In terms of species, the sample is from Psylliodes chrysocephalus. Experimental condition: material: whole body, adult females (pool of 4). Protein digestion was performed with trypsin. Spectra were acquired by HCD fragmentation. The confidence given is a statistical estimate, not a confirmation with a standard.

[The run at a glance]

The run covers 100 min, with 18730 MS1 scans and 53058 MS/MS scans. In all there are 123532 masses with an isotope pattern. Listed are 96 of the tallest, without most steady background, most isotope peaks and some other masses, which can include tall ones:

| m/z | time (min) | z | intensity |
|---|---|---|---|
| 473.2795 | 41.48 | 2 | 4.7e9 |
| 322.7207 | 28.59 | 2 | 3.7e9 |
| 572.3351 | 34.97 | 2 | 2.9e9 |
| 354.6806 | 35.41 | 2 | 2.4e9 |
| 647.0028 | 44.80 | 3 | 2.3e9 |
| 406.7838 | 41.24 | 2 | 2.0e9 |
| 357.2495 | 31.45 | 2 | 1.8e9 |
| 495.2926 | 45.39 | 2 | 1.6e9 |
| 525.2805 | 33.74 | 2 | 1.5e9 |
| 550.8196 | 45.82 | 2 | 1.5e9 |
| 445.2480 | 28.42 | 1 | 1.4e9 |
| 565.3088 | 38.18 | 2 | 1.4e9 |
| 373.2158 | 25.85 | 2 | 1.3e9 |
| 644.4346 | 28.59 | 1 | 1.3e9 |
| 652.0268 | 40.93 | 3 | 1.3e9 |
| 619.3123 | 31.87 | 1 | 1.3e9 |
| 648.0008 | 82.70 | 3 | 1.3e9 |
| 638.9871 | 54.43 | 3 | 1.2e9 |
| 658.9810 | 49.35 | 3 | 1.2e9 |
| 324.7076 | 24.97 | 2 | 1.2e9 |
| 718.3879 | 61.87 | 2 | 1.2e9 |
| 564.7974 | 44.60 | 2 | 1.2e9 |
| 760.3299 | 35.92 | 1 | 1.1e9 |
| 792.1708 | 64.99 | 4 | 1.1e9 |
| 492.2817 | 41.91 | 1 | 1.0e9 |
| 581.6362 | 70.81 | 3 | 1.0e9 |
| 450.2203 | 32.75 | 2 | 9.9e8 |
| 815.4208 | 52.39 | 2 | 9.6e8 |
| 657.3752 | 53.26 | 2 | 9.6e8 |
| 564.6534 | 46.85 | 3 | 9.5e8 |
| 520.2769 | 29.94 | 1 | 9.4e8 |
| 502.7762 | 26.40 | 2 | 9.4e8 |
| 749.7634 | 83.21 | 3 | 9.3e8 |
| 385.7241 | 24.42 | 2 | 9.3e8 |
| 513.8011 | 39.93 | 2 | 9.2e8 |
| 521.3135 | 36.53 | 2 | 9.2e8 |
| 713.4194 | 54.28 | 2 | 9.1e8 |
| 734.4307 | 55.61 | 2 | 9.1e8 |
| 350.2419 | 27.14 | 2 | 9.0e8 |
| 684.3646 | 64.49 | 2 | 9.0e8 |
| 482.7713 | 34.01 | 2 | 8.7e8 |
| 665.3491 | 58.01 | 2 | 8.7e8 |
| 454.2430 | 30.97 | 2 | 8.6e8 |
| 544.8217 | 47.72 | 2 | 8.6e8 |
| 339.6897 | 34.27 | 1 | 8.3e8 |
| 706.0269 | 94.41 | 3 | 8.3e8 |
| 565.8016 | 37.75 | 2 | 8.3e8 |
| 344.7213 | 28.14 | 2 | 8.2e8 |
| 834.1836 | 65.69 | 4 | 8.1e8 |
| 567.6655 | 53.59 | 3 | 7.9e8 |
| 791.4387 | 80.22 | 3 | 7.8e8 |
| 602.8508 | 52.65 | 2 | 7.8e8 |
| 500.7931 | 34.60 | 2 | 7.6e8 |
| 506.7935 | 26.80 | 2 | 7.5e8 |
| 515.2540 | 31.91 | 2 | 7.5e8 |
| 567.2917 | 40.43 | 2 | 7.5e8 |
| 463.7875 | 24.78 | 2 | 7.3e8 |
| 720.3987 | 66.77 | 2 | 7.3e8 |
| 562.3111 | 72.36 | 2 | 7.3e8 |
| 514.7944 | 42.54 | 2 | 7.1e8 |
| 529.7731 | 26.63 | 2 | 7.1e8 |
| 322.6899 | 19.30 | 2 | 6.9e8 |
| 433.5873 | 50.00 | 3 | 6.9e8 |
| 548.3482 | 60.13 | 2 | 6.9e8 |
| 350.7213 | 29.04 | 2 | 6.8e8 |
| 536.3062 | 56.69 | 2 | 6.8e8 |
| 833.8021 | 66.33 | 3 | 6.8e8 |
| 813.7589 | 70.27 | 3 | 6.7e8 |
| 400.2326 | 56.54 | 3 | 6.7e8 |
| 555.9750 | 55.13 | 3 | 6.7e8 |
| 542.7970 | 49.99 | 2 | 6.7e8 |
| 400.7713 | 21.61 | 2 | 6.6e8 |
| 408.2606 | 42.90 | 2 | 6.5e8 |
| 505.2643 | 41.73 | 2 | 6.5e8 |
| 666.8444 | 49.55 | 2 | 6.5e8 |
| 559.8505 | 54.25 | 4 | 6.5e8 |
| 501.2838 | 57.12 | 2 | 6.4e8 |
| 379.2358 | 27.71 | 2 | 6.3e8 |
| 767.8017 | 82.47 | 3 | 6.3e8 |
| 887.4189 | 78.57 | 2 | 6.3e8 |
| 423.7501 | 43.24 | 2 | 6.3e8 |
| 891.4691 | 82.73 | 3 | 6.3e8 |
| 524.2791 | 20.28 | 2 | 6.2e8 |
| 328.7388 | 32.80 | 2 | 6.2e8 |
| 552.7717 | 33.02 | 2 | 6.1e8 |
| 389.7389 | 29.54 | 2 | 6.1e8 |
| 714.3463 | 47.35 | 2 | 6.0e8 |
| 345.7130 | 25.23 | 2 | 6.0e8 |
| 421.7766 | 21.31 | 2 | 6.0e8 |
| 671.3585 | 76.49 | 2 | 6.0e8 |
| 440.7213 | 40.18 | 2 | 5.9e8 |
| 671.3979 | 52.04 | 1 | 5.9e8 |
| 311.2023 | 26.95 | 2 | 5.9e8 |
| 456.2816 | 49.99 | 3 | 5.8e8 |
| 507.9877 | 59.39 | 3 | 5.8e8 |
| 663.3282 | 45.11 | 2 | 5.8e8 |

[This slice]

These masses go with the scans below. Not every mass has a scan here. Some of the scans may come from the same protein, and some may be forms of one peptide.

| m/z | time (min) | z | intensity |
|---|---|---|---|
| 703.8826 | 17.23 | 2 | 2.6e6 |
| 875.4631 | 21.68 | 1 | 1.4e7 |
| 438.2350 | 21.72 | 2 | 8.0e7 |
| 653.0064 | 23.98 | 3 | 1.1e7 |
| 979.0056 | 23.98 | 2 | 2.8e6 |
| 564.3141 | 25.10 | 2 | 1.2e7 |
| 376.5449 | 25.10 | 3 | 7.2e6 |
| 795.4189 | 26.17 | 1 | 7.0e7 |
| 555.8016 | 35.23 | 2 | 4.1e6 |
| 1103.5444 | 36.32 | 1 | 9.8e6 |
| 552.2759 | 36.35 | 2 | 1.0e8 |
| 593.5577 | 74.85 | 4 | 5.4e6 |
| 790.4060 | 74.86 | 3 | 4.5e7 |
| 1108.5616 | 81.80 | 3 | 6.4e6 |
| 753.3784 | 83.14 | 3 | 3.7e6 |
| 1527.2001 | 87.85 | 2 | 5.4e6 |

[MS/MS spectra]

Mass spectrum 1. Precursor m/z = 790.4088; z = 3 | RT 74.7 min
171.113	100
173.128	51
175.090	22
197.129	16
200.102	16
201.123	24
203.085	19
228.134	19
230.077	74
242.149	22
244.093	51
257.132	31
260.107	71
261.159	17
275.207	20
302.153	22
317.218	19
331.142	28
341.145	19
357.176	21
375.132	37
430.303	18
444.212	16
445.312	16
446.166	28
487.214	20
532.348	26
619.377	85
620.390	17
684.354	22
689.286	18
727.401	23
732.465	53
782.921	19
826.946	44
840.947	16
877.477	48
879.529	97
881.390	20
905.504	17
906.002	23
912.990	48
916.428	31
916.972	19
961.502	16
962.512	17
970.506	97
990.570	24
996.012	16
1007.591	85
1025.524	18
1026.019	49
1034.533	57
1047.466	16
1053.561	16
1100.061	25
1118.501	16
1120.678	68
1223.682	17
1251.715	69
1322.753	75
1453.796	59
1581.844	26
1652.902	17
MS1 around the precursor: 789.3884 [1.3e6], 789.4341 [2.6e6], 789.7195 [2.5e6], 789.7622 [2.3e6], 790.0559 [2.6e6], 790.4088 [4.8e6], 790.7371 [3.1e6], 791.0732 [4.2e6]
Peptide: VAMQDATAQMAMLQFISSGLKK
Match probability: 99%
Other possibilities: none
Protein: Aconitate hydratase, mitochondrial (PSYICH_LOCUS15597, A0A9P0GMS2)
Matched peaks: b2 171.113 | internal IS-CO 173.128 | internal AM-CO 175.090 | internal AQ 200.102 | internal IS 201.123 | internal AM 203.085 | internal LQ 242.149 | internal QD 244.093 | internal MQ 260.107 | internal FI 261.159 | y2 275.207 | b3 302.153 | internal AMQ 331.142 | internal MQD 375.132 | y4 445.312 | y5 532.348 | y6 619.377 | y13²⁺ 727.401 | y7 732.465 | y14-NH3²⁺ 782.921 | y15²⁺ 826.946 | y16²⁺ 877.477 | y8 879.529 | y17²⁺ 912.990 | b9 916.428 | y18-H2O²⁺ 961.502 | y18²⁺ 970.506 | y9-NH3 990.570 | y9 1007.591 | y19-H2O²⁺ 1025.524 | y19-NH3²⁺ 1026.019 | y19²⁺ 1034.533 | b10 1047.466 | y20²⁺ 1100.061 | b11 1118.501 | y10 1120.678 | y11 1251.715 | y12 1322.753 | y13 1453.796 | y14 1581.844 | y15 1652.902

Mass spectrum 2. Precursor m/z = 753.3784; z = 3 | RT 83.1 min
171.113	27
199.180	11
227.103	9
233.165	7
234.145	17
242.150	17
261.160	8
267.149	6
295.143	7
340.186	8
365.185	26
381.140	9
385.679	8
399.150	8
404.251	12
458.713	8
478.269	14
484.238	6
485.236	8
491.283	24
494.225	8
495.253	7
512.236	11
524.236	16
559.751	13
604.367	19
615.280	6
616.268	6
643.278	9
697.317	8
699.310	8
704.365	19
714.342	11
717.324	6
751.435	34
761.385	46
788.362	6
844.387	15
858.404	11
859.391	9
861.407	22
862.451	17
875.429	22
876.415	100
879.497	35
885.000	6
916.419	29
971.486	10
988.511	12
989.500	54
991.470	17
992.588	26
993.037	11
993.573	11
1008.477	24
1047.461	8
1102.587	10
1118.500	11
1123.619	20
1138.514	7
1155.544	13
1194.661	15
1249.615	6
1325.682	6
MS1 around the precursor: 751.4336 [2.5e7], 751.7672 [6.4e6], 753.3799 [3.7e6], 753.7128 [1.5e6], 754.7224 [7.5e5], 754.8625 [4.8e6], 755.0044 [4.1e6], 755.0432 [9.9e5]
Peptide: VAMQDATAQMAM(+15.99)LQFISSGLK with an M+1 precursor
Match probability: 75%
Other possibilities: VAMQDATAQM(+15.99)AMLQFISSGLK with an M+1 precursor - 15%
The fragments leave the site open.
Protein: Aconitate hydratase, mitochondrial (PSYICH_LOCUS15597, A0A9P0GMS2)
Matched peaks (first sequence): b2 171.113 | y4 404.251 | y5 491.283 | y6 604.367 | b7-H2O 699.310 | b7 717.324 | y7 751.435 | b8 788.362 | y8 879.497 | b9 916.419 | b10 1047.461 | b11 1118.500

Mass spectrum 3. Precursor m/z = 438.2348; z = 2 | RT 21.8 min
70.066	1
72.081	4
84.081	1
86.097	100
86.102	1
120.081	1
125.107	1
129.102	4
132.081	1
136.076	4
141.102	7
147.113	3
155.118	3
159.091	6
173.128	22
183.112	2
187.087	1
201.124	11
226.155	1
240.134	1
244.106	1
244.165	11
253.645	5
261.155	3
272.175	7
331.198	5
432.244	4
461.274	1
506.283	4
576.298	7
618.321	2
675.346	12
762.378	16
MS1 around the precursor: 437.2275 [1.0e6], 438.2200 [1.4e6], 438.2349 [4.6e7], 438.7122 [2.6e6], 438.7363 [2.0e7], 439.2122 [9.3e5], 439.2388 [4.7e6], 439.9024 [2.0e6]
Peptide: LSGWTSPK
Match probability: 99%
Other possibilities: none
Protein: Aconitate hydratase, mitochondrial (PSYICH_LOCUS15597, A0A9P0GMS2)
Matched peaks: imm P 70.066 | imm K-NH3 84.081 | imm L/I 86.097 | y1-H2O 129.102 | y1 147.113 | imm W 159.091 | a2 173.128 | b2-H2O 183.112 | b2 201.124 | y2-H2O 226.155 | b3-H2O 240.134 | internal GW 244.106 | y2 244.165 | y3 331.198 | y4 432.244 | y5 618.321 | y6 675.346 | y7 762.378

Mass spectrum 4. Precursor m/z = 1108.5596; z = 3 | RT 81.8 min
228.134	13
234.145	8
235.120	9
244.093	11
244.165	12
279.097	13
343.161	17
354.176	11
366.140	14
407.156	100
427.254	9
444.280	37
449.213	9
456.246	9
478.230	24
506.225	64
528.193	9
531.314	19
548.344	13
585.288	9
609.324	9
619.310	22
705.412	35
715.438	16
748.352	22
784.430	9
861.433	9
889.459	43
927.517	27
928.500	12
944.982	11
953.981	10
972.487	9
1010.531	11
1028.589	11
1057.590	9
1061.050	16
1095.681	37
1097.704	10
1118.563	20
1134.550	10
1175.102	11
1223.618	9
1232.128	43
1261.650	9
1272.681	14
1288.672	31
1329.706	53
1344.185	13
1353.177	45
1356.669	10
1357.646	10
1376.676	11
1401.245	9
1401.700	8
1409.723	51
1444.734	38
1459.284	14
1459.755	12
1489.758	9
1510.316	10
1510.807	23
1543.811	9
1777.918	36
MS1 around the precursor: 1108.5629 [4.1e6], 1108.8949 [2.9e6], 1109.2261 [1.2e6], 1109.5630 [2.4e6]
Peptide: YDQVIEINLDTLEPHVN(+0.98)GPFTPDLASPISK
Match probability: 99%
Other possibilities: none
Protein: Aconitate hydratase, mitochondrial (PSYICH_LOCUS15597, A0A9P0GMS2)
Matched peaks: internal QV 228.134 | y2 234.145 | internal PH 235.120 | internal DQ 244.093 | b2 279.097 | internal DQV 343.161 | b3 407.156 | y4-NH3 427.254 | y4 444.280 | internal PHVN(+0.98) 449.213 | internal DQVI 456.246 | a4 478.230 | b4 506.225 | y5 531.314 | b5 619.310 | y7 715.438 | b6 748.352 | b7 861.433 | y17²⁺ 889.459 | y9 927.517 | y18-H2O²⁺ 944.982 | y18²⁺ 953.981 | y19²⁺ 1010.531 | y20²⁺ 1061.050 | y21²⁺ 1118.563 | y22²⁺ 1175.102 | y23-NH3²⁺ 1223.618 | y23²⁺ 1232.128 | y12 1272.681 | y24²⁺ 1288.672 | y13 1329.706 | y25-H2O²⁺ 1344.185 | y25²⁺ 1353.177 | y26²⁺ 1409.723 | y14 1444.734 | y15 1543.811 | y17 1777.918

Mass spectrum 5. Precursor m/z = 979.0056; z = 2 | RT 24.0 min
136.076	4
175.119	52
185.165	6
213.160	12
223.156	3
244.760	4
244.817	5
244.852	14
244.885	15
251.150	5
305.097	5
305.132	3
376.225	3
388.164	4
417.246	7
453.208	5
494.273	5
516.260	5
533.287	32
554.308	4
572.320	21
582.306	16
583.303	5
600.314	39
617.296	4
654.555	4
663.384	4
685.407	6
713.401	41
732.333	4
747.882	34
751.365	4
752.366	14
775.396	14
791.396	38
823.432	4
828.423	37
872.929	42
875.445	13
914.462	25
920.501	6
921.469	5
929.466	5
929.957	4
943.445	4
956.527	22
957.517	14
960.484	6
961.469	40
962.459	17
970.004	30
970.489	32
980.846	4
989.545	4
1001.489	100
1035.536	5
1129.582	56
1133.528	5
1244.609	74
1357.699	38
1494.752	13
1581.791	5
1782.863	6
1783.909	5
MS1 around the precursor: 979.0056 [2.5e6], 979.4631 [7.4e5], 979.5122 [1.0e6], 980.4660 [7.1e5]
Peptide: VLYSHIDKPETQEIER
Match probability: 99%
Other possibilities: none
Protein: Aconitate hydratase, mitochondrial (PSYICH_LOCUS15597, A0A9P0GMS2)
Matched peaks: imm Y 136.076 | y1 175.119 | a2 185.165 | b2 213.160 | internal HI-CO 223.156 | internal HI 251.150 | b3 376.225 | internal YSH 388.164 | y3 417.246 | internal SHID 453.208 | internal HIDK 494.273 | a5 572.320 | b5-H2O 582.306 | b10-NH3²⁺ 583.303 | b5 600.314 | a6 685.407 | b6 713.401 | y12²⁺ 747.882 | y6 775.396 | y13²⁺ 791.396 | b7 828.423 | y14²⁺ 872.929 | y15²⁺ 929.466 | b8 956.527 | precursor-H2O²⁺ 970.004 | precursor-NH3²⁺ 970.489 | y8 1001.489 | y9 1129.582 | y10 1244.609 | y11 1357.699 | y12 1494.752 | y13 1581.791

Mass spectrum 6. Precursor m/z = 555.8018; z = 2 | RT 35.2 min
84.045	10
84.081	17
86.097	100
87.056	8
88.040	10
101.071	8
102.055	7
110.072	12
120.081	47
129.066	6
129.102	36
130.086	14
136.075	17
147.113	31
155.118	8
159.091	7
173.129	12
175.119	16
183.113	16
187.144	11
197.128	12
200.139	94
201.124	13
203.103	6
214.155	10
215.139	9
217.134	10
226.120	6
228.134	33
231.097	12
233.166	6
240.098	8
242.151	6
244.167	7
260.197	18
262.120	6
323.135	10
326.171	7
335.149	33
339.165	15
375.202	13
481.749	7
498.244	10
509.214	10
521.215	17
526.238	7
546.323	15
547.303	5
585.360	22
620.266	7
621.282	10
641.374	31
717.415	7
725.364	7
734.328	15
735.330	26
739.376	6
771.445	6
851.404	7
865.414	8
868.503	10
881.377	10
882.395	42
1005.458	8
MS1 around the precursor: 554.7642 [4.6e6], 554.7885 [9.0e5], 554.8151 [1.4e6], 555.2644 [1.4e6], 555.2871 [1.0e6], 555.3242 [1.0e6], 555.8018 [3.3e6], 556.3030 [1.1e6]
Peptide: KNN(-17.03)WPVEIK
Match probability: 50%
Other possibilities: KN(-17.03)NWPVEIK - 25%
The fragments leave the site open.
Protein: Aconitate hydratase, mitochondrial (PSYICH_LOCUS15597, A0A9P0GMS2), if the peptide is right
Matched peaks (first sequence): imm E-H2O 84.045 | imm K-NH3 84.081 | imm L/I 86.097 | imm N 87.056 | imm E 102.055 | y1-H2O 129.102 | y1-NH3 130.086 | y1 147.113 | imm W 159.091 | b2-NH3 226.120 | y2 260.197 | b3-NH3 323.135 | internal PVE 326.171 | a4 498.244 | b4-NH3 509.214 | b4 526.238 | y5 585.360 | y6 771.445 | b7 851.404

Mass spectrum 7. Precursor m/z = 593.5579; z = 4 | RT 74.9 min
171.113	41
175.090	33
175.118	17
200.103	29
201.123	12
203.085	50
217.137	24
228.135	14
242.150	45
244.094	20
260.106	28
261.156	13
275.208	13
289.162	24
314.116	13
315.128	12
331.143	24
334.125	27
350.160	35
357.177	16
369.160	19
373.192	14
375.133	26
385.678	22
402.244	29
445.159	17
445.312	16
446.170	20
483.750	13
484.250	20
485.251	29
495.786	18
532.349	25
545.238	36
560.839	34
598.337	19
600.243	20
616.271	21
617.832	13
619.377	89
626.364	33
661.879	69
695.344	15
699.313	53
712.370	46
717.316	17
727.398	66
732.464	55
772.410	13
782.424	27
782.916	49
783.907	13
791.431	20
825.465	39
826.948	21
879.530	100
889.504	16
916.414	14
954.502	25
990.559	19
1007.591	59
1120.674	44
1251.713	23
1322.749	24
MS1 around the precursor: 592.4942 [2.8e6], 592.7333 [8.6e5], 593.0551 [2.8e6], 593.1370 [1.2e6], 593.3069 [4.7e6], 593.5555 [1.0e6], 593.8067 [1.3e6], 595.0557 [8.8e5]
Peptide: VAMQDATAQMAMLQFISSGLKK with an M+2 precursor
Match probability: 99%
Other possibilities: none
Protein: Aconitate hydratase, mitochondrial (PSYICH_LOCUS15597, A0A9P0GMS2)
Matched peaks: b2 171.113 | internal AM-CO 175.090 | internal AQ 200.103 | internal IS 201.123 | internal AM 203.085 | internal LQ 242.150 | internal QD 244.094 | internal MQ 260.106 | y2 275.208 | internal QDA 315.128 | internal AMQ 331.143 | internal MAM 334.125 | internal MLQ 373.192 | internal MQD 375.133 | y4 445.312 | internal AMQD 446.170 | y9-NH3²⁺ 495.786 | y5 532.349 | b5 545.238 | y10²⁺ 560.839 | b6 616.271 | y6 619.377 | y11²⁺ 626.364 | y12²⁺ 661.879 | b7-H2O 699.313 | b7 717.316 | y13²⁺ 727.398 | y7 732.464 | y14-H2O²⁺ 782.424 | y14-NH3²⁺ 782.916 | y14²⁺ 791.431 | y15²⁺ 826.948 | y8 879.530 | b9 916.414 | y9-NH3 990.559 | y9 1007.591 | y10 1120.674 | y11 1251.713 | y12 1322.749

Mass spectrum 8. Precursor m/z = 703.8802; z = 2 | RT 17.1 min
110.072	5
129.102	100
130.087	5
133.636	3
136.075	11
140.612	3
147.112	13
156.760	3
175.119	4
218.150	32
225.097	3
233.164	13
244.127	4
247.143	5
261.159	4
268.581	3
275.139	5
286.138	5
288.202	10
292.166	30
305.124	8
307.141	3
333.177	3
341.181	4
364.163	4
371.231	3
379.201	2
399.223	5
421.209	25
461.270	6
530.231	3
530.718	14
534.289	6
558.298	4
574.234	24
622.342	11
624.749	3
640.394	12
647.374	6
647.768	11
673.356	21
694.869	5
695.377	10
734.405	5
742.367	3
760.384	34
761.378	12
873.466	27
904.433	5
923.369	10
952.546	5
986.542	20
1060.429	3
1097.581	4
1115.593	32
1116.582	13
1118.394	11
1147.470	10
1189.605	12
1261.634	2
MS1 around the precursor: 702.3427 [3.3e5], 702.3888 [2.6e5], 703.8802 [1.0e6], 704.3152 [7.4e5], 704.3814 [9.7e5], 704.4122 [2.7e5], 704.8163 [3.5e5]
Peptide: YKELLSPDKDAK
Match probability: 99%
Other possibilities: none
Protein: Aconitate hydratase, mitochondrial (PSYICH_LOCUS15597, A0A9P0GMS2)
Matched peaks: y1-H2O 129.102 | y1-NH3 130.087 | imm Y 136.075 | y1 147.112 | y2 218.150 | internal DK 244.127 | b2-NH3 275.139 | b2 292.166 | y3 333.177 | internal PDK 341.181 | internal KEL 371.231 | b3 421.209 | y4 461.270 | b4 534.289 | y10²⁺ 558.298 | y11²⁺ 622.342 | b5 647.374 | y6 673.356 | precursor-H2O²⁺ 694.869 | precursor-NH3²⁺ 695.377 | b6 734.405 | y7-H2O 742.367 | y7 760.384 | y8 873.466 | y9 986.542 | y10-H2O 1097.581 | y10 1115.593 | b10 1189.605
Likely interfering peptide: IFSHDSEEVGC(+57.02)K, 2+, precursor 704.31. Ions: b2 261.159 | y2 307.141 | y3 364.163 | y8 923.369 | y9 1060.429 | y10 1147.470

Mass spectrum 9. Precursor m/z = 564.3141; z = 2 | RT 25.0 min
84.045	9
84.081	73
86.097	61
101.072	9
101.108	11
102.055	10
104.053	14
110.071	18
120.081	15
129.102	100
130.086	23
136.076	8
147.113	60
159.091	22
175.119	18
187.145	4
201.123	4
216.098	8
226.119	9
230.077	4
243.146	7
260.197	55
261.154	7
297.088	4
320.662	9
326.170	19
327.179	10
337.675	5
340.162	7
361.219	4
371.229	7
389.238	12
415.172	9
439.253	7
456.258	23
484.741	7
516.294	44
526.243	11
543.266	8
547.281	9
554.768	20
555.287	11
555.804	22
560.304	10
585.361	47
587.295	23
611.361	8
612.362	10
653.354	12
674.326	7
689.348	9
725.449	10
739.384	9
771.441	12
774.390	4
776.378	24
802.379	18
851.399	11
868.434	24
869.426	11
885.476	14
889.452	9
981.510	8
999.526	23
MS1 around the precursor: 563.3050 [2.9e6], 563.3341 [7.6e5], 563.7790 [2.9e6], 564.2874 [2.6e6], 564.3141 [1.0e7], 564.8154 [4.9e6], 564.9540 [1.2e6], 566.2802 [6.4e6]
Peptide: KNNWPVEIK
Match probability: 99%
Other possibilities: none
Protein: Aconitate hydratase, mitochondrial (PSYICH_LOCUS15597, A0A9P0GMS2)
Matched peaks: imm E-H2O 84.045 | imm K-NH3 84.081 | imm L/I 86.097 | a1 101.108 | imm E 102.055 | y1-H2O 129.102 | y1-NH3 130.086 | y1 147.113 | imm W 159.091 | b2-NH3 226.119 | b2 243.146 | y2 260.197 | b5²⁺ 320.662 | internal PVE 326.170 | b3-NH3 340.162 | y3-H2O 371.229 | y3 389.238 | internal NNW 415.172 | internal PVEI 439.253 | b4-NH3 526.243 | b4 543.266 | precursor-NH3²⁺ 555.804 | y5 585.361 | b6 739.384 | y6 771.441 | b7-NH3 851.399 | b7 868.434 | y7 885.476 | b8 981.510 | y8 999.526

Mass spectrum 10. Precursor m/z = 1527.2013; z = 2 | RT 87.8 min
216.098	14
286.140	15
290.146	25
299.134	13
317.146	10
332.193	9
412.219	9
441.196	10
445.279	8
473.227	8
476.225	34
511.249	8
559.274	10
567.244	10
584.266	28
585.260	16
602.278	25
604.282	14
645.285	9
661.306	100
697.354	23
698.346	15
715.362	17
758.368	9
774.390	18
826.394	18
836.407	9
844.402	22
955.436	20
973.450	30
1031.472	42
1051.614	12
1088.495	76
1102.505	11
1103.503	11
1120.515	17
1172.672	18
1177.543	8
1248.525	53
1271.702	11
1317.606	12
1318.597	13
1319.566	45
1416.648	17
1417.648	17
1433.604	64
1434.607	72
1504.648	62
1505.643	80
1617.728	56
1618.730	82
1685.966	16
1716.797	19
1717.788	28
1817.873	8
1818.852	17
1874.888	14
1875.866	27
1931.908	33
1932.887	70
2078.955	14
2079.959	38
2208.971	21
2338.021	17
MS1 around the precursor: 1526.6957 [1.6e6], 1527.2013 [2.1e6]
Peptide: DGISQTLEEFGGTVLANAC(+57.02)GPC(+57.02)IGQWDR with an M+2 precursor
Match probability: 75%
Other possibilities: DGISQTLEEFGGTVLAN(+0.98)AC(+57.02)GPC(+57.02)IGQWDR with an M+1 precursor - 20%
The 1 Da shift has two readings: isotope or deamidation.
Protein: Aconitate hydratase, mitochondrial (PSYICH_LOCUS15597, A0A9P0GMS2)
Matched peaks (first sequence): internal SQ 216.098 | b3 286.140 | y2 290.146 | internal SQT-H2O 299.134 | internal SQT 317.146 | internal TLEE 473.227 | y3 476.225 | b6-H2O 584.266 | b6 602.278 | y4 604.282 | y5 661.306 | b7-H2O 697.354 | b7 715.362 | y6 774.390 | b8-H2O 826.394 | b8 844.402 | b9-H2O 955.436 | b9 973.450 | y8 1031.472 | y9 1088.495 | b10-H2O 1102.505 | b10-H2O 13C 1103.503 | b10 1120.515 | b11 1177.543 | y10 1248.525 | b13-H2O 1317.606 | y11 1319.566 | b14-NH3 1417.648 | y12 1433.604 | y12 13C 1434.607 | y13 1504.648 | y13 13C 1505.643 | y14 1617.728 | y14 13C 1618.730 | y15 1716.797 | y15 13C 1717.788 | y19 2078.955 | y19 13C 2079.959

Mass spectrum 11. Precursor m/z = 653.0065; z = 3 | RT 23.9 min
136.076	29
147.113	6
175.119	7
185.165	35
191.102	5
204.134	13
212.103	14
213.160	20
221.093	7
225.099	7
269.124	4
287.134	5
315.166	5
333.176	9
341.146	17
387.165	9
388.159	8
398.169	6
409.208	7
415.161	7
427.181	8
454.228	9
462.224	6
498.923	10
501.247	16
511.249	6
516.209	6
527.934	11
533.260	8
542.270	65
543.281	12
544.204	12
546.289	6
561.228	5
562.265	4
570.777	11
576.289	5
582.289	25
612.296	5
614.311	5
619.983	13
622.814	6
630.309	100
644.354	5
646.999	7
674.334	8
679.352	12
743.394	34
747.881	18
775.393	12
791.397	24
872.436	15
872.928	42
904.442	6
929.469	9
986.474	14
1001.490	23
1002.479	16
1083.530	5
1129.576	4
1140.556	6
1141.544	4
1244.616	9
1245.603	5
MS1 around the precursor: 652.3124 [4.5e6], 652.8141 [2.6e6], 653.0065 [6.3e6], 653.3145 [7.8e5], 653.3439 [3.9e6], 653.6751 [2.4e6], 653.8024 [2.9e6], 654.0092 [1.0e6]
Same neutral mass as scan 5, in a different charge state and at about the same time. Recurring here: scan 5's y6, y8, y9, y10, y12²⁺, y13²⁺, y14²⁺ and y15²⁺.
Peptide: VLYSHIDKPETQEIER
Match probability: 99%
Other possibilities: none
Protein: Aconitate hydratase, mitochondrial (PSYICH_LOCUS15597, A0A9P0GMS2)
Matched peaks: imm Y 136.076 | y1 175.119 | a2 185.165 | b2 213.160 | y2-NH3 287.134 | internal YSH 388.159 | y8²⁺ 501.247 | y13³⁺ 527.934 | y4 546.289 | y14³⁺ 582.289 | y15³⁺ 619.983 | y10²⁺ 622.814 | precursor-H2O³⁺ 646.999 | y11²⁺ 679.352 | y12²⁺ 747.881 | y6 775.393 | y13²⁺ 791.397 | y14²⁺ 872.928 | y7 904.442 | y15²⁺ 929.469 | y8 1001.490 | y9 1129.576 | y10 1244.616
Likely interfering peptide: YGPNELPAEEGK, 2+, precursor 652.31. Ions: y1 147.113 | y2 204.134 | b2 221.093 | y3 333.176 | y5 533.260 | b5 561.228 | y6 630.309 | y7 743.394 | y8 872.436 | y9 986.474 | y10 1083.530 | y11 1140.556

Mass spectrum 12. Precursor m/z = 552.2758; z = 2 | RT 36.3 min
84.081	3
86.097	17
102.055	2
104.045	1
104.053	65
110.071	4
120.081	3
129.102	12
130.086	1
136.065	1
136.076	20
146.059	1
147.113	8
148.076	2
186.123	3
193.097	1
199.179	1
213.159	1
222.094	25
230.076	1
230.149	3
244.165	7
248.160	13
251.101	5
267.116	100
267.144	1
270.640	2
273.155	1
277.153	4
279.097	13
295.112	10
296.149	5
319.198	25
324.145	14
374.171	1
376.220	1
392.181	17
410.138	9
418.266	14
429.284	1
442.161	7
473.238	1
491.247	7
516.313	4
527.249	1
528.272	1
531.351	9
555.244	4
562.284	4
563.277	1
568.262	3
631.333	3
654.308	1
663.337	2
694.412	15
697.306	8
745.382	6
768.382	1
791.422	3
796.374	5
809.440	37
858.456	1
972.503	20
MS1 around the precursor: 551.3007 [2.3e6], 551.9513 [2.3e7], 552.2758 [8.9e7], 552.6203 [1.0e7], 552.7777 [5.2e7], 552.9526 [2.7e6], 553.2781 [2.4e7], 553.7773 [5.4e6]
Peptide: MYDYLVATK
Match probability: 99%
Other possibilities: none
Protein: Aconitate hydratase, mitochondrial (PSYICH_LOCUS15597, A0A9P0GMS2)
Matched peaks: imm K-NH3 84.081 | imm L/I 86.097 | imm M 104.053 | y1-H2O 129.102 | y1-NH3 130.086 | imm Y 136.076 | y1 147.113 | internal LV 213.159 | y2-H2O 230.149 | y2 248.160 | internal YD-CO 251.101 | a2 267.116 | internal YL 277.153 | internal YD 279.097 | b2 295.112 | y3 319.198 | internal YLV 376.220 | internal DYL 392.181 | b3 410.138 | y4 418.266 | internal YDY 442.161 | internal DYLV 491.247 | y5 531.351 | internal YDYL 555.244 | y6 694.412 | y7-H2O 791.422 | y7 809.440 | y8 972.503
Likely interfering peptide: HWPFEVLNDSGKPK, 3+, precursor 551.95. Ions: y2 244.165 | b2 324.145 | y4 429.284 | y5 516.313 | b5 697.306 | y7 745.382 | b6 796.374

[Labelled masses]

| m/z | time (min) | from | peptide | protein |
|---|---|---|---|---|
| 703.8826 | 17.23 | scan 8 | YKELLSPDKDAK | Aconitate hydratase, mitochondrial (A0A9P0GMS2) |
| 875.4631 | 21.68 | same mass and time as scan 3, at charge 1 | LSGWTSPK | Aconitate hydratase, mitochondrial (A0A9P0GMS2) |
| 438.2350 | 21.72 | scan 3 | LSGWTSPK | Aconitate hydratase, mitochondrial (A0A9P0GMS2) |
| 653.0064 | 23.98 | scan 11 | VLYSHIDKPETQEIER | Aconitate hydratase, mitochondrial (A0A9P0GMS2) |
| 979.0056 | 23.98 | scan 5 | VLYSHIDKPETQEIER | Aconitate hydratase, mitochondrial (A0A9P0GMS2) |
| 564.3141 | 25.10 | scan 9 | KNNWPVEIK | Aconitate hydratase, mitochondrial (A0A9P0GMS2) |
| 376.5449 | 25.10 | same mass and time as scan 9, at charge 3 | KNNWPVEIK | Aconitate hydratase, mitochondrial (A0A9P0GMS2) |
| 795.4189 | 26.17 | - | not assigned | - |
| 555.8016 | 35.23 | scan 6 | KNN(-17.03)WPVEIK (uncertain) | Aconitate hydratase, mitochondrial (A0A9P0GMS2), if the peptide is right |
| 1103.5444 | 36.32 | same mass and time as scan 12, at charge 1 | MYDYLVATK | Aconitate hydratase, mitochondrial (A0A9P0GMS2) |
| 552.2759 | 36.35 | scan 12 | MYDYLVATK | Aconitate hydratase, mitochondrial (A0A9P0GMS2) |
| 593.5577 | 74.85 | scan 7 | VAMQDATAQMAMLQFISSGLKK with an M+2 precursor | Aconitate hydratase, mitochondrial (A0A9P0GMS2) |
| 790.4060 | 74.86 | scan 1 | VAMQDATAQMAMLQFISSGLKK | Aconitate hydratase, mitochondrial (A0A9P0GMS2) |
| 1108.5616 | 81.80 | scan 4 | YDQVIEINLDTLEPHVN(+0.98)GPFTPDLASPISK | Aconitate hydratase, mitochondrial (A0A9P0GMS2) |
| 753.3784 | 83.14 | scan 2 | VAMQDATAQMAM(+15.99)LQFISSGLK with an M+1 precursor (site uncertain) | Aconitate hydratase, mitochondrial (A0A9P0GMS2) |
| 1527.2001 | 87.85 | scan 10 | DGISQTLEEFGGTVLANAC(+57.02)GPC(+57.02)IGQWDR with an M+2 precursor (uncertain) | Aconitate hydratase, mitochondrial (A0A9P0GMS2) |

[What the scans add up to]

- Scans 1, 2, 3, 4, 5, 7, 8, 9, 10, 11 and 12: 9 peptides of Aconitate hydratase, mitochondrial (PSYICH_LOCUS15597, A0A9P0GMS2). These scans cover residues 75-90, 102-123, 244-251, 309-317, 328-369, 376-384 and 436-463 of its 786 residues. Scan 6 may belong here too.